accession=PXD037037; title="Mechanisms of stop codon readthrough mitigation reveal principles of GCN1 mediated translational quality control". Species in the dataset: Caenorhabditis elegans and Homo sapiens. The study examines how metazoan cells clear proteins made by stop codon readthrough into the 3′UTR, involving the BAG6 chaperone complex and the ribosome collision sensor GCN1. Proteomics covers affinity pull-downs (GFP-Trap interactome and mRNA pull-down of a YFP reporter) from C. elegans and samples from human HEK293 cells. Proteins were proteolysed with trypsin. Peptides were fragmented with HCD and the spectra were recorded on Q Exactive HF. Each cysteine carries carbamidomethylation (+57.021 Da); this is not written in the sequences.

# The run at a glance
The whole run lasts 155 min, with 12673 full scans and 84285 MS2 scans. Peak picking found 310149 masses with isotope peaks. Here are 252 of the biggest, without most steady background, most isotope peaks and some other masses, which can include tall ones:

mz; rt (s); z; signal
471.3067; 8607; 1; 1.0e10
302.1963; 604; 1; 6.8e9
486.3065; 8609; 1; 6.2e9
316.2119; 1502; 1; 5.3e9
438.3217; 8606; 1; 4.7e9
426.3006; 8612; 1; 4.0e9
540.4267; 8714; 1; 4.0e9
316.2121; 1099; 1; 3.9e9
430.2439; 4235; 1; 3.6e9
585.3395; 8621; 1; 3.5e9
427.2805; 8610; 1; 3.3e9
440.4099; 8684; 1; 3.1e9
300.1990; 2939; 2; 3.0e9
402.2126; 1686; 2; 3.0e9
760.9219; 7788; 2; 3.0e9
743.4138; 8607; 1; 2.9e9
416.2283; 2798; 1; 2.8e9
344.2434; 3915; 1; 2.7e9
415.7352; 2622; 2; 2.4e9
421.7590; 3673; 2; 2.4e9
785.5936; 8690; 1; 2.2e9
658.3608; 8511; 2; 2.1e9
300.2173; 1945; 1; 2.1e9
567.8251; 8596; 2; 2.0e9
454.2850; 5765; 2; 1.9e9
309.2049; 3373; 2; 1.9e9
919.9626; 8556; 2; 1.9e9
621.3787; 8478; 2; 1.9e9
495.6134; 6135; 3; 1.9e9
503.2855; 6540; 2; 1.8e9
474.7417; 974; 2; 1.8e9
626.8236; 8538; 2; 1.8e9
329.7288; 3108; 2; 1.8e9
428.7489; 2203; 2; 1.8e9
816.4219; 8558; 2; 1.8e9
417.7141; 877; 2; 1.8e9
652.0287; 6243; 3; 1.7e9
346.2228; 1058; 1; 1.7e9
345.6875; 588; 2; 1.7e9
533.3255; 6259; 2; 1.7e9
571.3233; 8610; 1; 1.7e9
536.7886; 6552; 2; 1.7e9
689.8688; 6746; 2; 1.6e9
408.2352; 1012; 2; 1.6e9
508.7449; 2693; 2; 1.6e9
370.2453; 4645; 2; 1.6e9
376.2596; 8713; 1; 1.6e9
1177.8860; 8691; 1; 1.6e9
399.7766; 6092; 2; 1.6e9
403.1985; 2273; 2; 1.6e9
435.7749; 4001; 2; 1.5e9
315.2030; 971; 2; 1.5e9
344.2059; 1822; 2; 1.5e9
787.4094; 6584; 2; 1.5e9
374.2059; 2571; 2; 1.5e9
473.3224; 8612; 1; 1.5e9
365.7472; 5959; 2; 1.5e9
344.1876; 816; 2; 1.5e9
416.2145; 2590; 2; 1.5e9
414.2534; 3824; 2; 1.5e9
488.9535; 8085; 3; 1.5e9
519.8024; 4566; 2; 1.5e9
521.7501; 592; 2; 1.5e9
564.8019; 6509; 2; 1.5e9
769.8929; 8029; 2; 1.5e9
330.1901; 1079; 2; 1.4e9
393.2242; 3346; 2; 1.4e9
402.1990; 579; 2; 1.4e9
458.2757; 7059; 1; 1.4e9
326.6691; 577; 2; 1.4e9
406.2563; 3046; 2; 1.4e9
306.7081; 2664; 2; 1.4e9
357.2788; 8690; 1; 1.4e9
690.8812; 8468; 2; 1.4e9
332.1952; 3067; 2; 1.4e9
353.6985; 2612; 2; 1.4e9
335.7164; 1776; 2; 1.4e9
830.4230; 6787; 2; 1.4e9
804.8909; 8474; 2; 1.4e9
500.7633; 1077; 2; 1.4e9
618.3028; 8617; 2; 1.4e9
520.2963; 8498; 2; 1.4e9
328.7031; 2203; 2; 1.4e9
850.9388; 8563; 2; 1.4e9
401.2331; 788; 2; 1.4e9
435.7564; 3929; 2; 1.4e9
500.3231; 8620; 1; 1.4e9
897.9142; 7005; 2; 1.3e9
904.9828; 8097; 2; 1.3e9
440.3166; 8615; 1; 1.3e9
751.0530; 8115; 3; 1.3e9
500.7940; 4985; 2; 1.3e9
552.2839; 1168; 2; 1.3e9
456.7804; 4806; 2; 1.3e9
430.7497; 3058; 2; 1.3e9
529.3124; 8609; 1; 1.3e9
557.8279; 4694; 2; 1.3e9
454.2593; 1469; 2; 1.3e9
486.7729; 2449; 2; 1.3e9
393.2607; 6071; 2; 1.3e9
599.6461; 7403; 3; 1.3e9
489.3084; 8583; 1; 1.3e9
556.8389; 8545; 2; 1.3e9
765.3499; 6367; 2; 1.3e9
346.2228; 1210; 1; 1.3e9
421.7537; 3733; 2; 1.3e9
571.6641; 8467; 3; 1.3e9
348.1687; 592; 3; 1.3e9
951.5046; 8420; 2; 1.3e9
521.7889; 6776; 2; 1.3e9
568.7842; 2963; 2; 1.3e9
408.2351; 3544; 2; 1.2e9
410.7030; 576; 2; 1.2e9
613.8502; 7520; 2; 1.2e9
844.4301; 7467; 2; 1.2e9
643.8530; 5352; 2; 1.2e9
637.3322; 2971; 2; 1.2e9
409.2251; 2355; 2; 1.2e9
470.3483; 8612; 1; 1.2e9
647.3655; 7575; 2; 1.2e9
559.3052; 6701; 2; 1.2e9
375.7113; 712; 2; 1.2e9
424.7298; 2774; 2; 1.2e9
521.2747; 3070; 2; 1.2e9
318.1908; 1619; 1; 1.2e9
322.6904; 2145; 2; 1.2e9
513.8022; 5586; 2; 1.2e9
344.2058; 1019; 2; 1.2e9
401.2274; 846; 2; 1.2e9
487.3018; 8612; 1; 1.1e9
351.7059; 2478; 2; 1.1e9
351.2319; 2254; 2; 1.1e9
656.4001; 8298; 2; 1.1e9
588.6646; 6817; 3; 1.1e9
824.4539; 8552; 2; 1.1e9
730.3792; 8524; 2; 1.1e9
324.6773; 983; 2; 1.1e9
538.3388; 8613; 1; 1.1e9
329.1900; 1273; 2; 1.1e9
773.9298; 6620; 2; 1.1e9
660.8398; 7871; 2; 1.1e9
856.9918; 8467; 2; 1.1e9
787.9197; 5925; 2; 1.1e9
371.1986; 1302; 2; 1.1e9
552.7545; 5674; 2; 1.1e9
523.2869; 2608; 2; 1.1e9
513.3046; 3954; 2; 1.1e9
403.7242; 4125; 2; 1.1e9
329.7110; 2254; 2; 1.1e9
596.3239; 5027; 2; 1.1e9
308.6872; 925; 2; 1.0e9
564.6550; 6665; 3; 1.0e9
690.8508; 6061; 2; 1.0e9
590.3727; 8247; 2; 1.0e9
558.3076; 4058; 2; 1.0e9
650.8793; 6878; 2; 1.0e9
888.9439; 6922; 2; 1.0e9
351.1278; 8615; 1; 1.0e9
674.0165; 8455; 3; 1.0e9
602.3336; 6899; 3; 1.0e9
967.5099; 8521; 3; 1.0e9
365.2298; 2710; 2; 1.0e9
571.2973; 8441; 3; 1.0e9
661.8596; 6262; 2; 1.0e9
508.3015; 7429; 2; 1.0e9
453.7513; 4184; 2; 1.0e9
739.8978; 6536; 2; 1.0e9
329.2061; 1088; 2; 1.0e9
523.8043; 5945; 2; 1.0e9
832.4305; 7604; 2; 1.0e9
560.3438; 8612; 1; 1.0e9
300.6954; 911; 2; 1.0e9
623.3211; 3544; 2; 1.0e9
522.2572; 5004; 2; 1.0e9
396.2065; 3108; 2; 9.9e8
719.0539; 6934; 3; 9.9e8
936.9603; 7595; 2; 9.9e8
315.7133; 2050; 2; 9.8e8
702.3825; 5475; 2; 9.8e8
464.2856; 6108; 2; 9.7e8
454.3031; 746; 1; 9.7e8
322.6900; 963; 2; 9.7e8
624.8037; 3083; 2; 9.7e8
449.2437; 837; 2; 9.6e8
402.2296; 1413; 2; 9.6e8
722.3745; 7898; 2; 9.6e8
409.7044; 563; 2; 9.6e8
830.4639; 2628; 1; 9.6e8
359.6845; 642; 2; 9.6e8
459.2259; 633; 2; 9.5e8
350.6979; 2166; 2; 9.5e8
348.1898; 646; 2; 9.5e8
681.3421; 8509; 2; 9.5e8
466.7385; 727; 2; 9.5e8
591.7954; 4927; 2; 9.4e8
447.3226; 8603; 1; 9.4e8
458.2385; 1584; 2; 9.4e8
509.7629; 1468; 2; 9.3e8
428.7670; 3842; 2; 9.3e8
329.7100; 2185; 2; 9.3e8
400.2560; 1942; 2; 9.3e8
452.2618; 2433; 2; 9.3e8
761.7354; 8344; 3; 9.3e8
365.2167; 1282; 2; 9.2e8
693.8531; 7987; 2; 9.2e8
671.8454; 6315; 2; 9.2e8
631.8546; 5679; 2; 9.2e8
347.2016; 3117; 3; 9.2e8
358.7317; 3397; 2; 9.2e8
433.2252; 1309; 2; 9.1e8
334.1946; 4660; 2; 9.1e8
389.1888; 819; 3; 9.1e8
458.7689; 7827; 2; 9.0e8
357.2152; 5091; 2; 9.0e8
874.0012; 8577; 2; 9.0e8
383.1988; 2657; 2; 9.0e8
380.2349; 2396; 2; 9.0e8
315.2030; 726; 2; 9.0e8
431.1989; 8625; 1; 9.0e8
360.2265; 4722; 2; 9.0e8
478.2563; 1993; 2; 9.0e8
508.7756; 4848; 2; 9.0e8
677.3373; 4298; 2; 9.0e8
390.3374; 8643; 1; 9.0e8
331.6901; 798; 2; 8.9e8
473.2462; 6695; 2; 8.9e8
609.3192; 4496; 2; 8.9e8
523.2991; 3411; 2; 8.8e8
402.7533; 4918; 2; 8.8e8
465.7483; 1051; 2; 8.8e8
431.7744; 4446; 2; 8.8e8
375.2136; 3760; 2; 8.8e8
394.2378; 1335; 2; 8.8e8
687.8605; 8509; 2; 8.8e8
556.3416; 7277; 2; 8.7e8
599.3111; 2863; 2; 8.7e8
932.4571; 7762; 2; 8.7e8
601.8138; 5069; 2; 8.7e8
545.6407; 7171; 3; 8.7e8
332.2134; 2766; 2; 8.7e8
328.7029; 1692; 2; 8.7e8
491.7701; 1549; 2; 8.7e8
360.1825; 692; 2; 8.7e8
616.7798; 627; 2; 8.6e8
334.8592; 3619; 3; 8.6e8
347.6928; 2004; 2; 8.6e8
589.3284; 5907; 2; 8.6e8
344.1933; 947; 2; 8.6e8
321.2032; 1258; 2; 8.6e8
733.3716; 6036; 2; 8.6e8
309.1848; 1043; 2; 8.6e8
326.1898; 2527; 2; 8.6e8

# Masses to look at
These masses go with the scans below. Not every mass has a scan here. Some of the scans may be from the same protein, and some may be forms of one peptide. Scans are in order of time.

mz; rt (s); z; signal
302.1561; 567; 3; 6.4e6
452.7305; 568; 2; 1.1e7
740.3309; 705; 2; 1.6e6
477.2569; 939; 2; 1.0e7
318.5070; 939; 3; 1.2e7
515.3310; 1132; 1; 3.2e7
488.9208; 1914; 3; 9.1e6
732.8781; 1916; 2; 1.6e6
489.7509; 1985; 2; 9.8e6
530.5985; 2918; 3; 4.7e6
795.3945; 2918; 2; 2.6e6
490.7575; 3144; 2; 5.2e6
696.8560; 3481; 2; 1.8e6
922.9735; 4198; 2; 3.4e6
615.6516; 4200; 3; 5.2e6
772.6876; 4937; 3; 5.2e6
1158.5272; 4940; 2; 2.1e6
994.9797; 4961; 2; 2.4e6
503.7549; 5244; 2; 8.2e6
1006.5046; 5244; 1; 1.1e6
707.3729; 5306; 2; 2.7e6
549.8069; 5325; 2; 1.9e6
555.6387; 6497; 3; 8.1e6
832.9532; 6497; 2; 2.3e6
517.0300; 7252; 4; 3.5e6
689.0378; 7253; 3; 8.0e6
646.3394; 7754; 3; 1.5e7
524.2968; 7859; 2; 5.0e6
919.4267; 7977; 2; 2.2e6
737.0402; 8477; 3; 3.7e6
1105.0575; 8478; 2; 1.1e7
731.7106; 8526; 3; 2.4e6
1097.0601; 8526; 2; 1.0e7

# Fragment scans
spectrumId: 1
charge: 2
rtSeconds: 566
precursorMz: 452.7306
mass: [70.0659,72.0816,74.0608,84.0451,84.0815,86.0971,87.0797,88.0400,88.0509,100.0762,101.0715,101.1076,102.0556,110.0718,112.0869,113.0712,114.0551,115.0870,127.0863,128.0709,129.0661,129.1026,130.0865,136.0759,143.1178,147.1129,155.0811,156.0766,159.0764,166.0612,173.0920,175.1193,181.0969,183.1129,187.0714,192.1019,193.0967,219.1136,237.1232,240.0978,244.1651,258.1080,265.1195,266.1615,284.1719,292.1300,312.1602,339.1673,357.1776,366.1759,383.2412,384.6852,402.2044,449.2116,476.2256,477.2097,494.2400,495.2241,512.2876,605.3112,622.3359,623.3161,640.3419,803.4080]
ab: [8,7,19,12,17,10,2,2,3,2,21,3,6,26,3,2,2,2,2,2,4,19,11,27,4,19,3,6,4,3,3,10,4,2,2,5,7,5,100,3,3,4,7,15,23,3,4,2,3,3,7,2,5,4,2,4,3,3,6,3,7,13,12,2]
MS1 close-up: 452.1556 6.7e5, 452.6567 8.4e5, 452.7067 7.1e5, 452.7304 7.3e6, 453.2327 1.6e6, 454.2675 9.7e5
Interpreted peaks:
72.0816 V immonium
74.0608 a1
84.0451 E-H2O immonium
84.0815 K-NH3 immonium
101.0715 Q immonium
101.1076 K immonium
102.0556 E immonium
110.0718 H immonium
129.1026 y1-H2O
130.0865 y1-NH3
136.0759 Y immonium
147.1129 y1
237.1232 a2
240.0978 internal-QE-H2O
258.1080 internal-QE
265.1195 b2
266.1615 y2-H2O
284.1719 y2
292.1300 internal-YQ
312.1602 y5-NH3++
339.1673 internal-QEV-H2O
357.1776 internal-QEV
366.1759 internal-EVH
383.2412 y3
402.2044 y6++
494.2400 internal-QEVH
512.2876 y4
622.3359 y5-H2O
623.3161 y5-NH3
640.3419 y5
803.4080 y6
Sequence: TYQEVHK
Chance of being right: 99%
From: Myosin-1 (myo-1, P02567)

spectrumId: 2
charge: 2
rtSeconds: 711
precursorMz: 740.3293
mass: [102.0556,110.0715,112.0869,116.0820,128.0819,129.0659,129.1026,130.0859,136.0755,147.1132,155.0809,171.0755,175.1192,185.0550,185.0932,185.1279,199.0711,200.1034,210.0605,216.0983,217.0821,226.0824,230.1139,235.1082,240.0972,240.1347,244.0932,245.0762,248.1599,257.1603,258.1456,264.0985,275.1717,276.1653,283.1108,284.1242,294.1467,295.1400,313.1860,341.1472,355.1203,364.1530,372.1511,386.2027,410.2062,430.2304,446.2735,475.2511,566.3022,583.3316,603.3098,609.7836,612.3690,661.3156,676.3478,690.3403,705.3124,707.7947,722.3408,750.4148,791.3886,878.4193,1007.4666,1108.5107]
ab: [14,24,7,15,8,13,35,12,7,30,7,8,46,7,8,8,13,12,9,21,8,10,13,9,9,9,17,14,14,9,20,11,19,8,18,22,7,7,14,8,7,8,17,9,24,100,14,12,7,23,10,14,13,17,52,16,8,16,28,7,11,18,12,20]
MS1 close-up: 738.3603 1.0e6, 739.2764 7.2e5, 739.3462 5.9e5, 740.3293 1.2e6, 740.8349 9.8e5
Interpreted peaks:
102.0556 E immonium
129.1026 y1-H2O
130.0859 y1-NH3
147.1132 y1
200.1034 internal-GAA
216.0983 a2
226.0824 b2-H2O
244.0932 b2
257.1603 y2-H2O
258.1456 y2-NH3
275.1717 y2
372.1511 b3
386.2027 y3-H2O
475.2511 y4
603.3098 y6
609.7836 y12-H2O++
690.3403 y7
791.3886 y8
878.4193 y9
1007.4666 y10
1108.5107 y11
Sequence: NEQTESTSGAAEQK
Chance of being right: 90%
From: Putative calcium-binding mitochondrial carrier F55A11.4 (F55A11.4, Q20799)

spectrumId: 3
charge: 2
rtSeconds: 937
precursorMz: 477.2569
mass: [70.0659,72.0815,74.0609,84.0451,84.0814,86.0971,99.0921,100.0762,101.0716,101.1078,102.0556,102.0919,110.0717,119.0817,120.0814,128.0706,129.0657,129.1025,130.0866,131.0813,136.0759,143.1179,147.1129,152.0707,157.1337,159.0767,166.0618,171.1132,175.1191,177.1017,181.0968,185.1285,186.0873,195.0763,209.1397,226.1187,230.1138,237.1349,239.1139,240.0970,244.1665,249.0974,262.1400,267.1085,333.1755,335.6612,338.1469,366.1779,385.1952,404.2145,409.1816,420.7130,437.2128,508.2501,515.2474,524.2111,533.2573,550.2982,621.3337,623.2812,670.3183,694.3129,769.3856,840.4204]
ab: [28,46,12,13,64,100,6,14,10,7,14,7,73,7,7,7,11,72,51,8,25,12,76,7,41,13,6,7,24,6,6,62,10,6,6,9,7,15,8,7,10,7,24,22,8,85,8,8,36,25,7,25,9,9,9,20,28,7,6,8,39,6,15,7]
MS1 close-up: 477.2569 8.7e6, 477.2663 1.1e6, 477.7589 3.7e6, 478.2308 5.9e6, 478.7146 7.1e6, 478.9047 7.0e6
Interpreted peaks:
72.0815 V immonium
84.0451 E-H2O immonium
84.0814 K-NH3 immonium
86.0971 L/I immonium
101.1078 K immonium
102.0556 E immonium
110.0717 H immonium
129.1025 y1-H2O
130.0866 y1-NH3
143.1179 internal-AV-CO
147.1129 y1
157.1337 a2
171.1132 internal-AV
185.1285 b2
209.1397 internal-VH-CO
237.1349 internal-VH
239.1139 internal-HE-CO
249.0974 internal-HE-H2O
262.1400 y2
267.1085 internal-HE
333.1755 y3
335.6612 y6++
338.1469 internal-HEA
366.1779 internal-VHE
385.1952 y7++
404.2145 y4
409.1816 internal-HEAA
420.7130 y8++
437.2128 internal-AVHE
515.2474 y5-H2O
533.2573 y5
550.2982 b5
621.3337 b6
670.3183 y6
769.3856 y7
840.4204 y8
Sequence: LAVHEAADK
Chance of being right: 99%
From: Interferon-related developmental regulator N-terminal domain-containing protein (CELE_F58B3.6, Q20965)

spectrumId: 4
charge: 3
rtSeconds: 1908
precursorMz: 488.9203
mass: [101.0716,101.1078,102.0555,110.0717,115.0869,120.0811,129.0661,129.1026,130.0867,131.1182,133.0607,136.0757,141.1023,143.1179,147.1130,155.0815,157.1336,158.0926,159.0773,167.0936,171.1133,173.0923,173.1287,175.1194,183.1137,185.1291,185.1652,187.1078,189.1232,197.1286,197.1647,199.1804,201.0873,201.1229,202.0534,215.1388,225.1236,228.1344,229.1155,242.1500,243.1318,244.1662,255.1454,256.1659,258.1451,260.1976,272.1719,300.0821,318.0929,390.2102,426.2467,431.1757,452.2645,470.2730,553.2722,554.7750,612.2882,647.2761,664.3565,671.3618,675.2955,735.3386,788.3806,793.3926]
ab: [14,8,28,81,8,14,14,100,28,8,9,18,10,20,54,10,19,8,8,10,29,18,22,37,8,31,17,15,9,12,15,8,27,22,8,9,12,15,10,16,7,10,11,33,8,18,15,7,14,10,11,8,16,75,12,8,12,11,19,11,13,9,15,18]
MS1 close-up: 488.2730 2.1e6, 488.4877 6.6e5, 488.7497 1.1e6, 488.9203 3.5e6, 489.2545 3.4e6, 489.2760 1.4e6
Interpreted peaks:
101.1078 a1
102.0555 E immonium
110.0717 H immonium
158.0926 y1-NH3
175.1194 y1
255.1454 y2-NH3
272.1719 y2
300.0821 internal-DSD-H2O
318.0929 internal-DSD
431.1757 internal-IDSD
452.2645 y4-H2O
470.2730 y4
554.7750 y10++
612.2882 y11++
664.3565 y6
793.3926 y7
Sequence: KIDSDIEGHPTPR
Chance of being right: 99%
From: transketolase (tkt-1, O17759)

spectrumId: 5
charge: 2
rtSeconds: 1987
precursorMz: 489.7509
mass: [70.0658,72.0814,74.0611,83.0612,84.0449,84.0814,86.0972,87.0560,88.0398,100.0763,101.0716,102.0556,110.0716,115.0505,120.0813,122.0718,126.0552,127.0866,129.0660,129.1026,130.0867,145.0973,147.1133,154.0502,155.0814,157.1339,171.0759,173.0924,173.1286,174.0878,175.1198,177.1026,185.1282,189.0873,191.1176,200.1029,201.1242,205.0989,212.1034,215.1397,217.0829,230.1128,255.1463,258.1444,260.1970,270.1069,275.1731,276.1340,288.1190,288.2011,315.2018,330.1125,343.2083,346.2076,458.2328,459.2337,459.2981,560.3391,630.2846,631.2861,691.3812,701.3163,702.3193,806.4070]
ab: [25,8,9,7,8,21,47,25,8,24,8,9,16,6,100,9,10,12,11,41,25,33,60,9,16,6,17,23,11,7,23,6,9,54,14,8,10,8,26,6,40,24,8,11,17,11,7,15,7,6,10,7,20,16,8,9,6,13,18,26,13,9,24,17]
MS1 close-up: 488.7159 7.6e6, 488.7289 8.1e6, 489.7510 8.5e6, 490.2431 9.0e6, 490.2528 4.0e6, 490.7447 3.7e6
Interpreted peaks:
74.0611 T immonium
84.0449 Q-NH3 immonium
84.0814 K-NH3 immonium
86.0972 L/I immonium
88.0398 D immonium
101.0716 Q immonium
129.1026 y1-H2O
130.0867 y1-NH3
145.0973 a2
147.1133 y1
155.0814 b2-H2O
173.0924 b2
258.1444 y2-NH3
270.1069 b3-H2O
275.1731 y2
288.1190 b3
346.2076 y3
459.2981 y4
560.3391 y5
691.3812 y6
806.4070 y7
Sequence: ATDMTLAQK
Chance of being right: 99%
From: Myosin-1 (myo-1, P02567)

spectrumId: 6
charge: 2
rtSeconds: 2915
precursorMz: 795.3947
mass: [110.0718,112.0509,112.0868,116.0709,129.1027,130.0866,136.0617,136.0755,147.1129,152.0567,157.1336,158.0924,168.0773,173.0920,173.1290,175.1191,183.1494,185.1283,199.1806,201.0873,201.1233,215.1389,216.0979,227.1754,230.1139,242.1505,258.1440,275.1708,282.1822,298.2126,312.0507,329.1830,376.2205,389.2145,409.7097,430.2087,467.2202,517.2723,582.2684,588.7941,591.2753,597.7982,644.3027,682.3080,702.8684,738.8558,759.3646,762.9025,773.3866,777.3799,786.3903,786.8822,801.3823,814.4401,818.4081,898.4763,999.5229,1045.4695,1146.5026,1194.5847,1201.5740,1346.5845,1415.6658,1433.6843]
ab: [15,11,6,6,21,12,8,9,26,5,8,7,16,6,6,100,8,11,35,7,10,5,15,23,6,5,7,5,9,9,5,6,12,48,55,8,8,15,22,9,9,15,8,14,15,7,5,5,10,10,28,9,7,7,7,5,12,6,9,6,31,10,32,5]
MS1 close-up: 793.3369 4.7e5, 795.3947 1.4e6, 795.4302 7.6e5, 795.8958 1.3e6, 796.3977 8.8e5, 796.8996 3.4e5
Interpreted peaks:
112.0868 R-NH3 immonium
157.1336 internal-LA-CO
158.0924 y1-NH3
173.0920 internal-AE-CO
175.1191 y1
185.1283 internal-LA
199.1806 a2
201.0873 internal-AE
227.1754 b2
298.2126 b3
389.2145 y3
409.7097 y7++
467.2202 y8++
582.2684 y10++
591.2753 y5
682.3080 y12++
738.8558 y13++
786.3903 p-H2O++
786.8822 p-NH3++
801.3823 y7-NH3
818.4081 y7
1146.5026 y10-NH3
1201.5740 b11
1346.5845 y12-NH3
1415.6658 b13
Sequence: LLAETEDARSDVDR
Chance of being right: 99%
From: Myosin-1 (myo-1, P02567)

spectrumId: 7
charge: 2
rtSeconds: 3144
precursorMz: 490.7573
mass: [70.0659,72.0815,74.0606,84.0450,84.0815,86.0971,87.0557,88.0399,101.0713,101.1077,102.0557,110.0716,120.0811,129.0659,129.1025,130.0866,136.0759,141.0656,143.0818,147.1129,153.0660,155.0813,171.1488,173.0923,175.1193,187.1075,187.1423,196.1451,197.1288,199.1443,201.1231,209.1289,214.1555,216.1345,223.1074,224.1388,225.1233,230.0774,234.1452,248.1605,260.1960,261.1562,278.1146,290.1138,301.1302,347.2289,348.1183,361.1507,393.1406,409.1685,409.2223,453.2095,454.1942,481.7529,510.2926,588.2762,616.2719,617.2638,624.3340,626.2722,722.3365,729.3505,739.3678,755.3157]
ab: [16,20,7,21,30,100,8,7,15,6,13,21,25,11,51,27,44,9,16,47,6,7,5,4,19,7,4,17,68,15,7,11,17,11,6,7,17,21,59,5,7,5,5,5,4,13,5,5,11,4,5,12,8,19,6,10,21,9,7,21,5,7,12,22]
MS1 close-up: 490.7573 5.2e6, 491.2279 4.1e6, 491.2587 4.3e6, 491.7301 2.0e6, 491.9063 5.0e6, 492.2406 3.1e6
Interpreted peaks:
84.0450 Q-NH3 immonium
84.0815 K-NH3 immonium
86.0971 L/I immonium
87.0557 N immonium
88.0399 D immonium
101.0713 a1
101.1077 K immonium
129.1025 y1-H2O
130.0866 y1-NH3
136.0759 Y immonium
147.1129 y1
201.1231 internal-LS
214.1555 a2
216.1345 y2-H2O
224.1388 b2-H2O
225.1233 b2-NH3
230.0774 internal-DN
234.1452 y2
278.1146 internal-NY
347.2289 y3
393.1406 internal-DNY
453.2095 b4-H2O
454.1942 b4-NH3
481.7529 p-H2O++
510.2926 y4
616.2719 b5-H2O
624.3340 y5
722.3365 y6-NH3
729.3505 b6-H2O
739.3678 y6
Sequence: QLDNYLSK
Chance of being right: 99%
From: Probable sodium/potassium-transporting ATPase subunit beta-3 (nkb-3, Q9XUY5)

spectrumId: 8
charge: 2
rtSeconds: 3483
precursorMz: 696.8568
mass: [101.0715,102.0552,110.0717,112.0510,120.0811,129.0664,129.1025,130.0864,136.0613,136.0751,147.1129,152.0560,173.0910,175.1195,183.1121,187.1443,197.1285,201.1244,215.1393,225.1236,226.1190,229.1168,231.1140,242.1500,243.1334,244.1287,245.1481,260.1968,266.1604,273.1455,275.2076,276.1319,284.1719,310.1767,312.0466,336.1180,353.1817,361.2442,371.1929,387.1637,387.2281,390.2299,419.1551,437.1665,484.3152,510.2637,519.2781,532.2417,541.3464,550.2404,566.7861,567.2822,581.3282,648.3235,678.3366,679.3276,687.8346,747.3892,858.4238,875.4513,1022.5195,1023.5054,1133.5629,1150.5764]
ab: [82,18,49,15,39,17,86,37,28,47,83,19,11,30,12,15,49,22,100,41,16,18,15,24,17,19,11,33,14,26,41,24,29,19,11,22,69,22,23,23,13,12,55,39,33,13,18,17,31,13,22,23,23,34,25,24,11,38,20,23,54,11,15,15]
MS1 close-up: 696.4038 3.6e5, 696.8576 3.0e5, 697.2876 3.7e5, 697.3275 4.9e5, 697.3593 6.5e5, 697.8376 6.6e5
Interpreted peaks:
101.0715 Q immonium
102.0552 a1
120.0811 F immonium
129.1025 y1-H2O
130.0864 y1-NH3
147.1129 y1
215.1393 a2
225.1236 b2-H2O
243.1334 b2
275.2076 y2
353.1817 b3-H2O
371.1929 b3
390.2299 y3
519.2781 y4
566.7861 y9-H2O++
567.2822 y9-NH3++
648.3235 y5
747.3892 y6
858.4238 y7-NH3
875.4513 y7
1022.5195 y8
1150.5764 y9
Sequence: ELQFQVEEDKK
Chance of being right: 99%
From: Myosin-1 (myo-1, P02567)

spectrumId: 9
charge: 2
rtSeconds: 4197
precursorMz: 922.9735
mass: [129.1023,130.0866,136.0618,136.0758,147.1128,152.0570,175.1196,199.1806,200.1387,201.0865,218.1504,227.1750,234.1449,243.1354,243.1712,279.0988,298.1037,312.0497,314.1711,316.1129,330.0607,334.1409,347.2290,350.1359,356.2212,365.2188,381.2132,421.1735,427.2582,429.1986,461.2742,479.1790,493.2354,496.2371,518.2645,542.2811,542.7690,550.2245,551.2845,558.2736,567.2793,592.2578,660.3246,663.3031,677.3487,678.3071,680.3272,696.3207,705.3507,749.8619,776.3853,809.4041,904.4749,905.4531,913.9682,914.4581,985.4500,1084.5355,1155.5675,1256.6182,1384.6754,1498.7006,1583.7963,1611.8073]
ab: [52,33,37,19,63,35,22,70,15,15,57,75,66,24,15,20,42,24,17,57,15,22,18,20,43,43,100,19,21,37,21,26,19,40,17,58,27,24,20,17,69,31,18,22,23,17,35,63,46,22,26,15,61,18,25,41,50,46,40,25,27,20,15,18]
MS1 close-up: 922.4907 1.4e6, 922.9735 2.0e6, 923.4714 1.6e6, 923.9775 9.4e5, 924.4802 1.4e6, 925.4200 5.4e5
Interpreted peaks:
129.1023 y1-H2O
130.0866 y1-NH3
147.1128 y1
234.1449 y2
347.2290 y3
429.1986 internal-AEEV
461.2742 y4
493.2354 b8++
542.7690 b9++
551.2845 y10-NH3++
749.8619 b13++
913.9682 p-H2O++
914.4581 p-NH3++
985.4500 b8
1084.5355 b9
1155.5675 b10
1256.6182 b11
1384.6754 b12
1498.7006 b13
1611.8073 b14
Sequence: RQIEEAEEVATQNLSK
Chance of being right: 99%
From: Myosin-1 (myo-1, P02567)

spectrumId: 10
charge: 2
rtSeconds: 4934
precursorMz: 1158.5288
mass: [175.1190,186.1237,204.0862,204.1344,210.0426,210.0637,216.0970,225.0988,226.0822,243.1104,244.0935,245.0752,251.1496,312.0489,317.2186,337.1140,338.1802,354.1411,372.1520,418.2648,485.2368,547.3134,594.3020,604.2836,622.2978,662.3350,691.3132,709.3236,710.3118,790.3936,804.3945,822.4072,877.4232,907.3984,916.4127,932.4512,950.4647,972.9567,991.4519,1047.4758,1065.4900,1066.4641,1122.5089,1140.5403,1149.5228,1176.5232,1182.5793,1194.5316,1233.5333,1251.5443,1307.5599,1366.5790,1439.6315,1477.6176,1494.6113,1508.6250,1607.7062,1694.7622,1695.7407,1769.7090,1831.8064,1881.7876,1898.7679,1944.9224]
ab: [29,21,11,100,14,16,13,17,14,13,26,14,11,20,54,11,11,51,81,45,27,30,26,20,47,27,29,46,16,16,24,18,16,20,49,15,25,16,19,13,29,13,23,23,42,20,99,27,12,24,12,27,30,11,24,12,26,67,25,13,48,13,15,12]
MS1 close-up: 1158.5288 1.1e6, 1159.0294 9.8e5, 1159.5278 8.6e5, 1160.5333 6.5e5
Interpreted peaks:
186.1237 y2-H2O
204.1344 y2
216.0970 a2
225.0988 internal-HS
226.0822 b2-H2O
243.1104 internal-NQ
244.0935 b2
245.0752 internal-DE
251.1496 internal-IH
317.2186 y3
338.1802 internal-IHS
354.1411 b3-H2O
372.1520 b3
418.2648 y4
485.2368 b4
547.3134 y5
594.3020 a5
604.2836 b5-H2O
622.2978 b5
662.3350 y6
691.3132 b6-H2O
709.3236 b6
790.3936 y7
804.3945 b7-H2O
822.4072 b7
877.4232 y8
907.3984 y16-H2O++
916.4127 y16++
932.4512 b8-H2O
950.4647 b8
972.9567 y17++
991.4519 y9
1047.4758 b9-H2O
1065.4900 b9
1122.5089 y10
1149.5228 p-H2O++
1176.5232 b10-H2O
1194.5316 b10
1233.5333 y11-H2O
1251.5443 y11
1307.5599 b11-H2O
1366.5790 y12
1439.6315 b12
1477.6176 y13-NH3
1494.6113 y13
1508.6250 b13-H2O
1607.7062 y14
1694.7622 y15
1769.7090 b15
1831.8064 y16
1881.7876 b16-NH3
1898.7679 b16
1944.9224 y17
Sequence: ENQIHSLQDEMNSQDETIGK
Chance of being right: 99%
From: Myosin-1 (myo-1, P02567)

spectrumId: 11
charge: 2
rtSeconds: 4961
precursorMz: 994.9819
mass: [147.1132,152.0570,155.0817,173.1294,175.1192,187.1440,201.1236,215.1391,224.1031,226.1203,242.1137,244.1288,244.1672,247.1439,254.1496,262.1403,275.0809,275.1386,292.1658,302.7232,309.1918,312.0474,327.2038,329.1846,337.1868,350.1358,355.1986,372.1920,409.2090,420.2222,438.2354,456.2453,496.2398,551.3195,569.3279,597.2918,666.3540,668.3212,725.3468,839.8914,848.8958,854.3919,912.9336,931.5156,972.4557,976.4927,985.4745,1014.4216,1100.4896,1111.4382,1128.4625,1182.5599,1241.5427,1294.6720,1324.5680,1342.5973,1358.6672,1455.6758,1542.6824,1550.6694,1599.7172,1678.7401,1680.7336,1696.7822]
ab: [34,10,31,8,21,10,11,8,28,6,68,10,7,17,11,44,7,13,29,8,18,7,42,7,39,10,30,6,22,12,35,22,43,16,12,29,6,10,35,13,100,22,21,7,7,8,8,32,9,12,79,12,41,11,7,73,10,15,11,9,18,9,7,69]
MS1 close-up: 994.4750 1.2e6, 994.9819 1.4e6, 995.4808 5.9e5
Interpreted peaks:
147.1132 y1
155.0817 internal-PG
173.1294 internal-SI-CO
187.1440 internal-IT-CO
201.1236 internal-SI
215.1391 internal-IT
224.1031 internal-PGS-H2O
242.1137 internal-PGS
244.1288 y2-H2O
262.1403 y2
275.0809 internal-NC
275.1386 b2-NH3
292.1658 b2
329.1846 internal-TIN
350.1358 internal-SFD
355.1986 internal-PGSI
372.1920 b3-NH3
409.2090 y3
456.2453 internal-PGSIT
496.2398 y4
569.3279 internal-PGSITI
597.2918 y5
668.3212 y6
725.3468 y7
839.8914 y16-H2O++
848.8958 y16++
854.3919 y8
912.9336 y17++
985.4745 p-H2O++
1014.4216 y9
1111.4382 y10-NH3
1128.4625 y10
1241.5427 y11
1324.5680 y12-H2O
1342.5973 y12
1455.6758 y13
1599.7172 y15
1696.7822 y16
Sequence: YKPGSITINCEGATSFDK as its M+1 isotope
Chance of being right: 99%
From: Probable sodium/potassium-transporting ATPase subunit beta-3 (nkb-3, Q9XUY5)

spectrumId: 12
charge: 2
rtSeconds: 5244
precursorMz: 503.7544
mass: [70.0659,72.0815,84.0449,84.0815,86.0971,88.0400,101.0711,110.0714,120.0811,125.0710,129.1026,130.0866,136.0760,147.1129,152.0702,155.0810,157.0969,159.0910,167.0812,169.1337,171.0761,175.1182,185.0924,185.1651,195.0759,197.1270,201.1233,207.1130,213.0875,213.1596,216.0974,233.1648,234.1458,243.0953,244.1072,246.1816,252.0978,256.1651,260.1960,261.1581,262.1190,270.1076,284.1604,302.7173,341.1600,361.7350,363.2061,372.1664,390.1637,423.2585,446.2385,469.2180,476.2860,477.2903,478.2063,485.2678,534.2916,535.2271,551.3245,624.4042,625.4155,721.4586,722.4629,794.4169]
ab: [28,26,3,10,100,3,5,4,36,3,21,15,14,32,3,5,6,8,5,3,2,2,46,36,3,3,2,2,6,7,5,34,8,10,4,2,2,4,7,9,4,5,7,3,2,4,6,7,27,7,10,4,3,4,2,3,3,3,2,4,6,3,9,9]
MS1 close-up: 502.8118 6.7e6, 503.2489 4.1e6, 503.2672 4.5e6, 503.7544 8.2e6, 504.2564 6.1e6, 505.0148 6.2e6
Interpreted peaks:
70.0659 P immonium
84.0449 Q-NH3 immonium
84.0815 K-NH3 immonium
86.0971 L/I immonium
88.0400 a1
101.0711 Q immonium
129.1026 y1-H2O
130.0866 y1-NH3
136.0760 Y immonium
147.1129 y1
155.0810 internal-PG
159.0910 W immonium
185.0924 a2
195.0759 b2-H2O
213.0875 b2
244.1072 internal-GW
252.0978 b3-H2O
260.1960 y2
270.1076 b3
341.1600 internal-PGW
372.1664 internal-GWQ
423.2585 y3
446.2385 y7++
469.2180 internal-PGWQ
478.2063 internal-WQY
534.2916 y4-NH3
535.2271 internal-GWQY
794.4169 y6
Sequence: DPGWQYLK
Chance of being right: 99%
From: Myosin-1 (myo-1, P02567)

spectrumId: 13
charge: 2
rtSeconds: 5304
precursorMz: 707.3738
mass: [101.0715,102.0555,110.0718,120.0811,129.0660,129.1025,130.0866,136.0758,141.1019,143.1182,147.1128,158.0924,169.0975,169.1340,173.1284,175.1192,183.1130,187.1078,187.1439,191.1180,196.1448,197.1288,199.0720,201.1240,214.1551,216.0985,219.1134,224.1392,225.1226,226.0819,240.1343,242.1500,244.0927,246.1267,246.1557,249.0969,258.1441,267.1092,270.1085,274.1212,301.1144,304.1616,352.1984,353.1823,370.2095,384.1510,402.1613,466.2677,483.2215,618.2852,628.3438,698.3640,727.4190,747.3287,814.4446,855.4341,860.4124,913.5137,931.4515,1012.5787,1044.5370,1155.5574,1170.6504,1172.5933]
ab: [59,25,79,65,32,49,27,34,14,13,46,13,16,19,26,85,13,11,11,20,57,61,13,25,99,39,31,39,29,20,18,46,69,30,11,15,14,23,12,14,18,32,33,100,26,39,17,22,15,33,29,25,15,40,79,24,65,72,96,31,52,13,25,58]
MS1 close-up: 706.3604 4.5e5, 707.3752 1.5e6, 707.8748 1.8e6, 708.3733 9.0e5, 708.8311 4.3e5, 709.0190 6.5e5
Interpreted peaks:
101.0715 a1
102.0555 E immonium
158.0924 y1-NH3
175.1192 y1
214.1551 a2
216.0985 internal-EN-CO
224.1392 b2-H2O
225.1226 b2-NH3
226.0819 internal-EN-H2O
242.1500 b2
244.0927 internal-EN
304.1616 y2
352.1984 b3-H2O
353.1823 b3-NH3
370.2095 b3
466.2677 b4-NH3
618.2852 y5
698.3640 p-H2O++
747.3287 y6
860.4124 y7
931.4515 y8
1044.5370 y9
1155.5574 y10-NH3
1172.5933 y10
Sequence: QIQLALENAEER
Chance of being right: 99%
From: Myosin-1 (myo-1, P02567)

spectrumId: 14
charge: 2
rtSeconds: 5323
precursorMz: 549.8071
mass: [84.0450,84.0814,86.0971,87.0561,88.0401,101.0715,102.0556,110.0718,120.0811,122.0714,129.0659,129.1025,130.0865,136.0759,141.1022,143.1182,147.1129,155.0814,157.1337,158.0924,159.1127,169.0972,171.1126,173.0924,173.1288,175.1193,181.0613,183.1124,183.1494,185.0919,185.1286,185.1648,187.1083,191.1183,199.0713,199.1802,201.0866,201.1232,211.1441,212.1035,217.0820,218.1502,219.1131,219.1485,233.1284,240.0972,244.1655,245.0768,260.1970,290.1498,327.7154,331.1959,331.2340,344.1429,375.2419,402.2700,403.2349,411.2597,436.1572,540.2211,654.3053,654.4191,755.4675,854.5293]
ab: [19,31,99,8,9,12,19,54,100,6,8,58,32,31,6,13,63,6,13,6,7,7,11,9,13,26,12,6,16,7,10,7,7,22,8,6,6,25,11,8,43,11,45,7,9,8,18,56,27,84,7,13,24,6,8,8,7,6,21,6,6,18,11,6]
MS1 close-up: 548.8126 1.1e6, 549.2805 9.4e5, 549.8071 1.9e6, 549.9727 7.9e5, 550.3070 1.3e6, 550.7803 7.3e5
Interpreted peaks:
84.0450 E-H2O immonium
84.0814 K-NH3 immonium
86.0971 L/I immonium
88.0401 a1
102.0556 E immonium
129.1025 y1-H2O
130.0865 y1-NH3
147.1129 y1
217.0820 a2
244.1655 y2
245.0768 b2
327.7154 y6++
331.1959 y3
344.1429 b3
411.2597 internal-VTPL
654.4191 y6
755.4675 y7
854.5293 y8
Sequence: DEVTPLLSPK
Chance of being right: 99%
From: Putative calcium-binding mitochondrial carrier F55A11.4 (F55A11.4, Q20799)

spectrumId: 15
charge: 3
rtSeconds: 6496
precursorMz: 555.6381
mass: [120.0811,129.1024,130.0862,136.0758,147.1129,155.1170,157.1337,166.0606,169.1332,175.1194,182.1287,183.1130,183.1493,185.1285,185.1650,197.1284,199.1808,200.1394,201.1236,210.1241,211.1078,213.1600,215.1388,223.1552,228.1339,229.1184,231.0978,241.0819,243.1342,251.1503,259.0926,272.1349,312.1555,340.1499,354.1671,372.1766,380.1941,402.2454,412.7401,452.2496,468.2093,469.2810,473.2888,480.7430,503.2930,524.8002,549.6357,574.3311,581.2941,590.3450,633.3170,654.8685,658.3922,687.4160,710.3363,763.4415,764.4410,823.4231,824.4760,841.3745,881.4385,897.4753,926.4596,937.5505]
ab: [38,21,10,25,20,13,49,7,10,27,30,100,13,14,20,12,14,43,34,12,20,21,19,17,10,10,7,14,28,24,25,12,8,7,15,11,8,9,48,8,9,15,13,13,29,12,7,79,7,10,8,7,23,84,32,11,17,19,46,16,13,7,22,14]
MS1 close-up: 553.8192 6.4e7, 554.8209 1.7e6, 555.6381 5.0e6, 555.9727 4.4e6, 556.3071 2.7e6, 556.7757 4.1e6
Interpreted peaks:
157.1337 internal-LA-CO
175.1194 y1
185.1285 internal-LA
197.1284 internal-TI-H2O
200.1394 a2
201.1236 internal-VE-CO
210.1241 b2-H2O
211.1078 b2-NH3
215.1388 internal-TI
223.1552 internal-IH-CO
228.1339 b2
229.1184 internal-VE
231.0978 internal-EE-CO
241.0819 internal-EE-H2O
243.1342 internal-EL
251.1503 internal-IH
259.0926 internal-EE
272.1349 y2-NH3
340.1499 b3-NH3
354.1671 internal-EEL-H2O
372.1766 internal-EEL
380.1941 internal-EIH
402.2454 y3
412.7401 y7++
468.2093 b4-H2O
469.2810 y8++
480.7430 b8-H2O++
503.2930 y4
524.8002 y9-H2O++
549.6357 p-H2O+++
574.3311 y5
581.2941 b5-H2O
590.3450 y10++
654.8685 y11++
687.4160 y6
710.3363 b6-H2O
823.4231 b7-H2O
824.4760 y7
937.5505 y8
Sequence: QVEELEIHLATINR
Chance of being right: 99%
From: Myosin-1 (myo-1, P02567)

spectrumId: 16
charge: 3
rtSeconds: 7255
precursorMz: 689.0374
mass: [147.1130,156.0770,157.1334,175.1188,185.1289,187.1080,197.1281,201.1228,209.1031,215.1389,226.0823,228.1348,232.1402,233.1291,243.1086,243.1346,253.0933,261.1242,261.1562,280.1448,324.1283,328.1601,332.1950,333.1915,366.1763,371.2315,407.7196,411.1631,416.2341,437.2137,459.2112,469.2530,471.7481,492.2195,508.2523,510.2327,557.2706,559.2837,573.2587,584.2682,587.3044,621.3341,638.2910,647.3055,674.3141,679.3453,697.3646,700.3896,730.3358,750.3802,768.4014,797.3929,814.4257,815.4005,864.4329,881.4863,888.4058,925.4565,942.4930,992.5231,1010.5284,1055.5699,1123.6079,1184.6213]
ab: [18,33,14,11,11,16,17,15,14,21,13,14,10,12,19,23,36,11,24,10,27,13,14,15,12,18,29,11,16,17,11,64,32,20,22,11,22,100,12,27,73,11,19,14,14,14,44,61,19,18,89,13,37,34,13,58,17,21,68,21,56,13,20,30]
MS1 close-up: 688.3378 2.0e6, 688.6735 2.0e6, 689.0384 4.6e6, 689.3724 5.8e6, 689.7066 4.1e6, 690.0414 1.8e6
Interpreted peaks:
147.1130 y1
157.1334 internal-IA-CO
185.1289 internal-IA
209.1031 internal-HA
215.1389 internal-LE-CO
228.1348 internal-IN
243.1086 internal-NQ
243.1346 internal-LE
253.0933 internal-DH
261.1562 y2
324.1283 internal-DHA
332.1950 y3
366.1763 internal-LDH
371.2315 b3
407.7196 b7++
437.2137 internal-ALDH
459.2112 internal-LETD
469.2530 y4
471.7481 b8++
587.3044 b5
697.3646 y6
700.3896 b6
768.4014 y7
814.4257 b7
881.4863 y8
925.4565 b8-NH3
942.4930 b8
992.5231 y9-H2O
1010.5284 y9
1055.5699 b9
1123.6079 y10
1184.6213 b10
Sequence: KLETDINQLEIALDHANK
Chance of being right: 99%
From: Myosin-1 (myo-1, P02567)

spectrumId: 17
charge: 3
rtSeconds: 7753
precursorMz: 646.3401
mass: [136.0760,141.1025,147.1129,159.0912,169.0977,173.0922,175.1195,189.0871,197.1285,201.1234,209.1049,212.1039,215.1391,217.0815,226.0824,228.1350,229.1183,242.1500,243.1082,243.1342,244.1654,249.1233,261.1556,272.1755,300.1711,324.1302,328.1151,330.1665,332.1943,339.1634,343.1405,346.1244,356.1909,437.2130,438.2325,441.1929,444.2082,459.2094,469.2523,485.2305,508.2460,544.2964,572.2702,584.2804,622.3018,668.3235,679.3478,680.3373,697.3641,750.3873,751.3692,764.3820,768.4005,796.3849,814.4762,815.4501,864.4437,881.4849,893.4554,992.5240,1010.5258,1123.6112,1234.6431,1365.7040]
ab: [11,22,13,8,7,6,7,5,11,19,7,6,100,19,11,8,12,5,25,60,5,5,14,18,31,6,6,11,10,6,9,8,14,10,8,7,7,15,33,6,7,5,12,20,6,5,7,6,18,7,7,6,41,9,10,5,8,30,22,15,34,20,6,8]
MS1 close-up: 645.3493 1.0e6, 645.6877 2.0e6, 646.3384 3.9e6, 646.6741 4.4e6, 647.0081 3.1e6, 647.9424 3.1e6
Against scan 16, the neutral mass is about 128.09 Da lighter. Recurring here: scan 16's y2, y3, y4, y6, y7, y8, y9 and y10. Shifted by that mass: scan 16's b3 to 243.1342 (b2 here), b5 to 459.2094 (b4 here).
Interpreted peaks:
147.1129 y1
189.0871 internal-TD-CO
201.1234 internal-DI-CO
209.1049 internal-HA
215.1391 a2
217.0815 internal-TD
228.1350 internal-IN
229.1183 internal-DI
242.1500 internal-QL
243.1082 internal-NQ
243.1342 b2
261.1556 y2
324.1302 internal-DHA
328.1151 internal-ETD-H2O
330.1665 internal-TDI
332.1943 y3
346.1244 internal-ETD
356.1909 internal-INQ
437.2130 internal-ALDH
444.2082 internal-TDIN
459.2094 b4
469.2523 y4
584.2804 y5
668.3235 b6-H2O
679.3478 y6-H2O
680.3373 y6-NH3
697.3641 y6
750.3873 y7-H2O
751.3692 y7-NH3
768.4005 y7
796.3849 b7-H2O
881.4849 y8
992.5240 y9-H2O
1010.5258 y9
1123.6112 y10
1234.6431 y11-NH3
1365.7040 y12
Sequence: LETDINQLEIALDHANK
Chance of being right: 99%
From: Myosin-1 (myo-1, P02567)

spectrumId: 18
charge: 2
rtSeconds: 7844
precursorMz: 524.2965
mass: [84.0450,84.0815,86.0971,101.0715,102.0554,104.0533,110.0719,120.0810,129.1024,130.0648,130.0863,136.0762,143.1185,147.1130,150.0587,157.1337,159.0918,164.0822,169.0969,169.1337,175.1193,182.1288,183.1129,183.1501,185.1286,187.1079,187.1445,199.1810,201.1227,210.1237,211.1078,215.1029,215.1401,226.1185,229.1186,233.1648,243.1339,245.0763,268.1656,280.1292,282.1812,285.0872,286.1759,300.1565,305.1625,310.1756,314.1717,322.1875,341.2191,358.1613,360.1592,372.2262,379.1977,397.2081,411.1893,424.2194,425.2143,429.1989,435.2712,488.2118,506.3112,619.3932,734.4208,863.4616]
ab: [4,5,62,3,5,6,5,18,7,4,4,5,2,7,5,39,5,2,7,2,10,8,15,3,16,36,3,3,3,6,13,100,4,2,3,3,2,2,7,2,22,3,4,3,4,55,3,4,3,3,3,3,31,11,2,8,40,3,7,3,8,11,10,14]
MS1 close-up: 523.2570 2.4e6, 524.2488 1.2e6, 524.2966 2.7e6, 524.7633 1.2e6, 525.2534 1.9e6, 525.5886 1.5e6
Interpreted peaks:
84.0450 E-H2O immonium
86.0971 L/I immonium
102.0554 E immonium
120.0810 F immonium
157.1337 a2
175.1193 y1
185.1286 b2
286.1759 a3
300.1565 internal-DLA
305.1625 y2-NH3
314.1717 b3
322.1875 y2
358.1613 internal-LED
411.1893 b4-H2O
429.1989 b4
435.2712 y3
506.3112 y4
619.3932 y5
734.4208 y6
863.4616 y7
Sequence: ALEDLAIFR
Chance of being right: 99%
From: transketolase (tkt-1, O17759)

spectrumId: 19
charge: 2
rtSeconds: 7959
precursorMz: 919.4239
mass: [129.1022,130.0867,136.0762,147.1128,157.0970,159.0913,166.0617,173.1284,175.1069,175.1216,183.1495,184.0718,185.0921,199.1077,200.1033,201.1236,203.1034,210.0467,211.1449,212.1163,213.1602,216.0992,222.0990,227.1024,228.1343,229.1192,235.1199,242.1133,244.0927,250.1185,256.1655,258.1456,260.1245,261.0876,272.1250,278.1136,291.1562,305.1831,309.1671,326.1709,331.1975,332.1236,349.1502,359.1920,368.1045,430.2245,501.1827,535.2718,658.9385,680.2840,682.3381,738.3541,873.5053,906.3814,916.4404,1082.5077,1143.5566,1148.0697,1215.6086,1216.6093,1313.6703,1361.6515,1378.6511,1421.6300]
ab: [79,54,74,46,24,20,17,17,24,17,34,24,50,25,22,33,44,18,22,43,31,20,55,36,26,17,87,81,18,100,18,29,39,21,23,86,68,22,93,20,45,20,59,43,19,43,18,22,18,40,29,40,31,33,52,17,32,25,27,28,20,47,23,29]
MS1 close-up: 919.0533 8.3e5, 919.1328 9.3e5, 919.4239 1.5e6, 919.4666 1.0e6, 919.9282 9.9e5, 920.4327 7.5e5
Interpreted peaks:
129.1022 y1-H2O
130.0867 y1-NH3
136.0762 Y immonium
147.1128 y1
201.1236 y2-NH3
242.1133 internal-TSA-H2O
250.1185 a2
260.1245 internal-TSA
261.0876 b2-NH3
278.1136 b2
305.1831 y3
332.1236 b3-NH3
349.1502 b3
535.2718 y5
682.3381 y6
916.4404 y8
1143.5566 y10
1361.6515 y12
Sequence: NYAQSMNISFFETSAK
Chance of being right: 99%
From: Ras-related protein Rab-35 (rab-35, Q9U2C3)

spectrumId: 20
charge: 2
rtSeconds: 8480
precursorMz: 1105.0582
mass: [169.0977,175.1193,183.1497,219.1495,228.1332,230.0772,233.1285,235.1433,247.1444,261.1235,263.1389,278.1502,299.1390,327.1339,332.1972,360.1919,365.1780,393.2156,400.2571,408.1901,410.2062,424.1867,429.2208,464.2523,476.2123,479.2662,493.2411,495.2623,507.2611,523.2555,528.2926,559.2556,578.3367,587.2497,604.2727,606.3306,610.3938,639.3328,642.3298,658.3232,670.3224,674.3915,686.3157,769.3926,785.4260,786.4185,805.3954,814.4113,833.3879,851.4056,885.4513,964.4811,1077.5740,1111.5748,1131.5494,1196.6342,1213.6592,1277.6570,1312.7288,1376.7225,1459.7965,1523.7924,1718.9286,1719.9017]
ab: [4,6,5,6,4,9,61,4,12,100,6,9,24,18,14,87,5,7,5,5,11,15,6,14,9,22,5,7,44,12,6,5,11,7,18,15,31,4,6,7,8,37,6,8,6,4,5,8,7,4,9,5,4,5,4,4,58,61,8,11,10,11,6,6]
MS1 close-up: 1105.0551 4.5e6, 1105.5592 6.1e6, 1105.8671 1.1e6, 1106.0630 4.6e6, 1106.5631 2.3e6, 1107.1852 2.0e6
Interpreted peaks:
299.1390 a2
327.1339 b2
360.1919 internal-PYV
393.2156 y3
400.2571 y4-CH4SO
410.2062 internal-YVF
424.1867 b3
464.2523 y4
476.2123 internal-PSYQ
507.2611 internal-PYVF
523.2555 internal-YPYV
559.2556 a4
587.2497 b4
604.2727 internal-PSYQQ
606.3306 internal-PYVFV
610.3938 y6-CH4SO
639.3328 y11++
658.3232 a5
674.3915 y6
686.3157 b5
785.4260 y7-NH3
805.3954 a6
833.3879 b6
1213.6592 y11-CH4SO
1277.6570 y11
1312.7288 y12-CH4SO
1376.7225 y12
1459.7965 y13-CH4SO
1523.7924 y13
Sequence: YYPYVFVPSYQQPIAM[Oxidation]VK
Chance of being right: 99%
From: Probable sodium/potassium-transporting ATPase subunit beta-3 (nkb-3, Q9XUY5)

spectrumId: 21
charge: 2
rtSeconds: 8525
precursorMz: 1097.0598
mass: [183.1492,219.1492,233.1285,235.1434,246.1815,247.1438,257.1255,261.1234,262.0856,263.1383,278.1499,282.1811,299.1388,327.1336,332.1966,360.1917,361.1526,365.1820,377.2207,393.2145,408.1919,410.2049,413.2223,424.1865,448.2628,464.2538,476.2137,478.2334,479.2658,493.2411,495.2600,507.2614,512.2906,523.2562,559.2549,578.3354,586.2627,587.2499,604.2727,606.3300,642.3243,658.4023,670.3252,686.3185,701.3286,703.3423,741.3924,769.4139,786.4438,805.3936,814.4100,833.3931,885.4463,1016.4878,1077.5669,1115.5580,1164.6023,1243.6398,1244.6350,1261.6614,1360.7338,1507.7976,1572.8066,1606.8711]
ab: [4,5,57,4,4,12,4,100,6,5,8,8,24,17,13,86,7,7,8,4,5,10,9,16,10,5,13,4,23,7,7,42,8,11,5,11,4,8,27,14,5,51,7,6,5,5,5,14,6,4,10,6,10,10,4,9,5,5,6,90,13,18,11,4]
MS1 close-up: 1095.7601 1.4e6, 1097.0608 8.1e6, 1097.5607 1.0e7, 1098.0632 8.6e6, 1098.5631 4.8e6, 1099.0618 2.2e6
Compared with scan 20, the neutral mass is about 16.00 Da lighter. Recurring here: that scan's b2, b3, b4, b5 and b6. Shifted by that mass: that scan's y3 to 377.2207, y4 to 448.2628, y6 to 658.4023, y11 to 1261.6614, y12 to 1360.7338.
Interpreted peaks:
219.1492 internal-VF-CO
233.1285 internal-YP-CO
235.1434 internal-YV-CO
246.1815 y2
247.1438 internal-VF
257.1255 internal-QQ
261.1234 internal-YP
263.1383 internal-YV
282.1811 internal-PIA
299.1388 a2
327.1336 b2
360.1917 y3-NH3
377.2207 y3
410.2049 internal-YVF
413.2223 internal-PIAM
424.1865 b3
448.2628 y4
476.2137 internal-PSYQ
507.2614 internal-PYVF
512.2906 internal-PIAMV
523.2562 internal-YPYV
559.2549 a4
587.2499 b4
604.2727 internal-PSYQQ
606.3300 internal-PYVFV
658.4023 y6
686.3185 b5
701.3286 internal-PSYQQP
769.4139 y7-NH3
786.4438 y7
805.3936 a6
833.3931 b6
1077.5669 y9
1164.6023 y10
1243.6398 y11-H2O
1244.6350 y11-NH3
1261.6614 y11
1360.7338 y12
1507.7976 y13
1606.8711 y14
Sequence: YYPYVFVPSYQQPIAMVK
Chance of being right: 99%
From: Probable sodium/potassium-transporting ATPase subunit beta-3 (nkb-3, Q9XUY5)

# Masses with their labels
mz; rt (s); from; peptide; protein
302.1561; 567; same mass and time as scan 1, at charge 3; TYQEVHK; myo-1
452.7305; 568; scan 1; TYQEVHK; myo-1
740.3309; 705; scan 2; NEQTESTSGAAEQK; F55A11.4
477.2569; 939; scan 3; LAVHEAADK; Interferon-related developmental regulator N-terminal domain-containing protein (Q20965)
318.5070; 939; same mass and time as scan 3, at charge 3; LAVHEAADK; Interferon-related developmental regulator N-terminal domain-containing protein (Q20965)
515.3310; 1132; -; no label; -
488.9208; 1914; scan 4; KIDSDIEGHPTPR; tkt-1
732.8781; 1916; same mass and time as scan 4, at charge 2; KIDSDIEGHPTPR; tkt-1
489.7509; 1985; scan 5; ATDMTLAQK; myo-1
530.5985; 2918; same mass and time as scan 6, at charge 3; LLAETEDARSDVDR; myo-1
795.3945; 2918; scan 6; LLAETEDARSDVDR; myo-1
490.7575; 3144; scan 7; QLDNYLSK; nkb-3
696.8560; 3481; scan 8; ELQFQVEEDKK; myo-1
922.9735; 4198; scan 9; RQIEEAEEVATQNLSK; myo-1
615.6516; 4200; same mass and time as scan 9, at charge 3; RQIEEAEEVATQNLSK; myo-1
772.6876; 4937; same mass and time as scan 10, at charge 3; ENQIHSLQDEMNSQDETIGK; myo-1
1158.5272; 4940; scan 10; ENQIHSLQDEMNSQDETIGK; myo-1
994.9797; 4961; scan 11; YKPGSITINCEGATSFDK as its M+1 isotope; nkb-3
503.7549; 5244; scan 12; DPGWQYLK; myo-1
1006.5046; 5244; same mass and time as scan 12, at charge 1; DPGWQYLK; myo-1
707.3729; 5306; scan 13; QIQLALENAEER; myo-1
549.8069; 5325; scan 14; DEVTPLLSPK; F55A11.4
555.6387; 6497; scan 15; QVEELEIHLATINR; myo-1
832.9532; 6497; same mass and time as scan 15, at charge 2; QVEELEIHLATINR; myo-1
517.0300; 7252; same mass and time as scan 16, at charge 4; KLETDINQLEIALDHANK; myo-1
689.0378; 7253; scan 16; KLETDINQLEIALDHANK; myo-1
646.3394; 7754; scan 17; LETDINQLEIALDHANK; myo-1
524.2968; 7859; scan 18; ALEDLAIFR; tkt-1
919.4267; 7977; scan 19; NYAQSMNISFFETSAK; rab-35
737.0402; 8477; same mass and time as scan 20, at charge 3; YYPYVFVPSYQQPIAM[Oxidation]VK; nkb-3
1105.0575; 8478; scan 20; YYPYVFVPSYQQPIAM[Oxidation]VK; nkb-3
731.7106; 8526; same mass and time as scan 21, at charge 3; YYPYVFVPSYQQPIAMVK; nkb-3
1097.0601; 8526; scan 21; YYPYVFVPSYQQPIAMVK; nkb-3

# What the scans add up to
- Scans 1, 5, 6, 8, 9, 10, 12, 13, 15, 16 and 17: 11 peptides of Myosin-1 (myo-1, P02567). These scans cover residues 8-15, 542-550, 979-998, 1297-1310, 1428-1441, 1529-1535, 1624-1641, 1856-1866, 1887-1902 and 1905-1916 of its 1938 residues.
- Scans 2 and 14: 2 peptides of Putative calcium-binding mitochondrial carrier F55A11.4 (F55A11.4, Q20799). These scans cover residues 5-18 and 36-45 of its 588 residues.
- Scans 4 and 18: 2 peptides of transketolase (tkt-1, O17759). These scans cover residues 98-110 and 428-436 of its 618 residues.
- Scans 7, 11, 20 and 21: 3 peptides of Probable sodium/potassium-transporting ATPase subunit beta-3 (nkb-3, Q9XUY5). These scans cover residues 126-133, 216-233 and 251-268 of its 317 residues.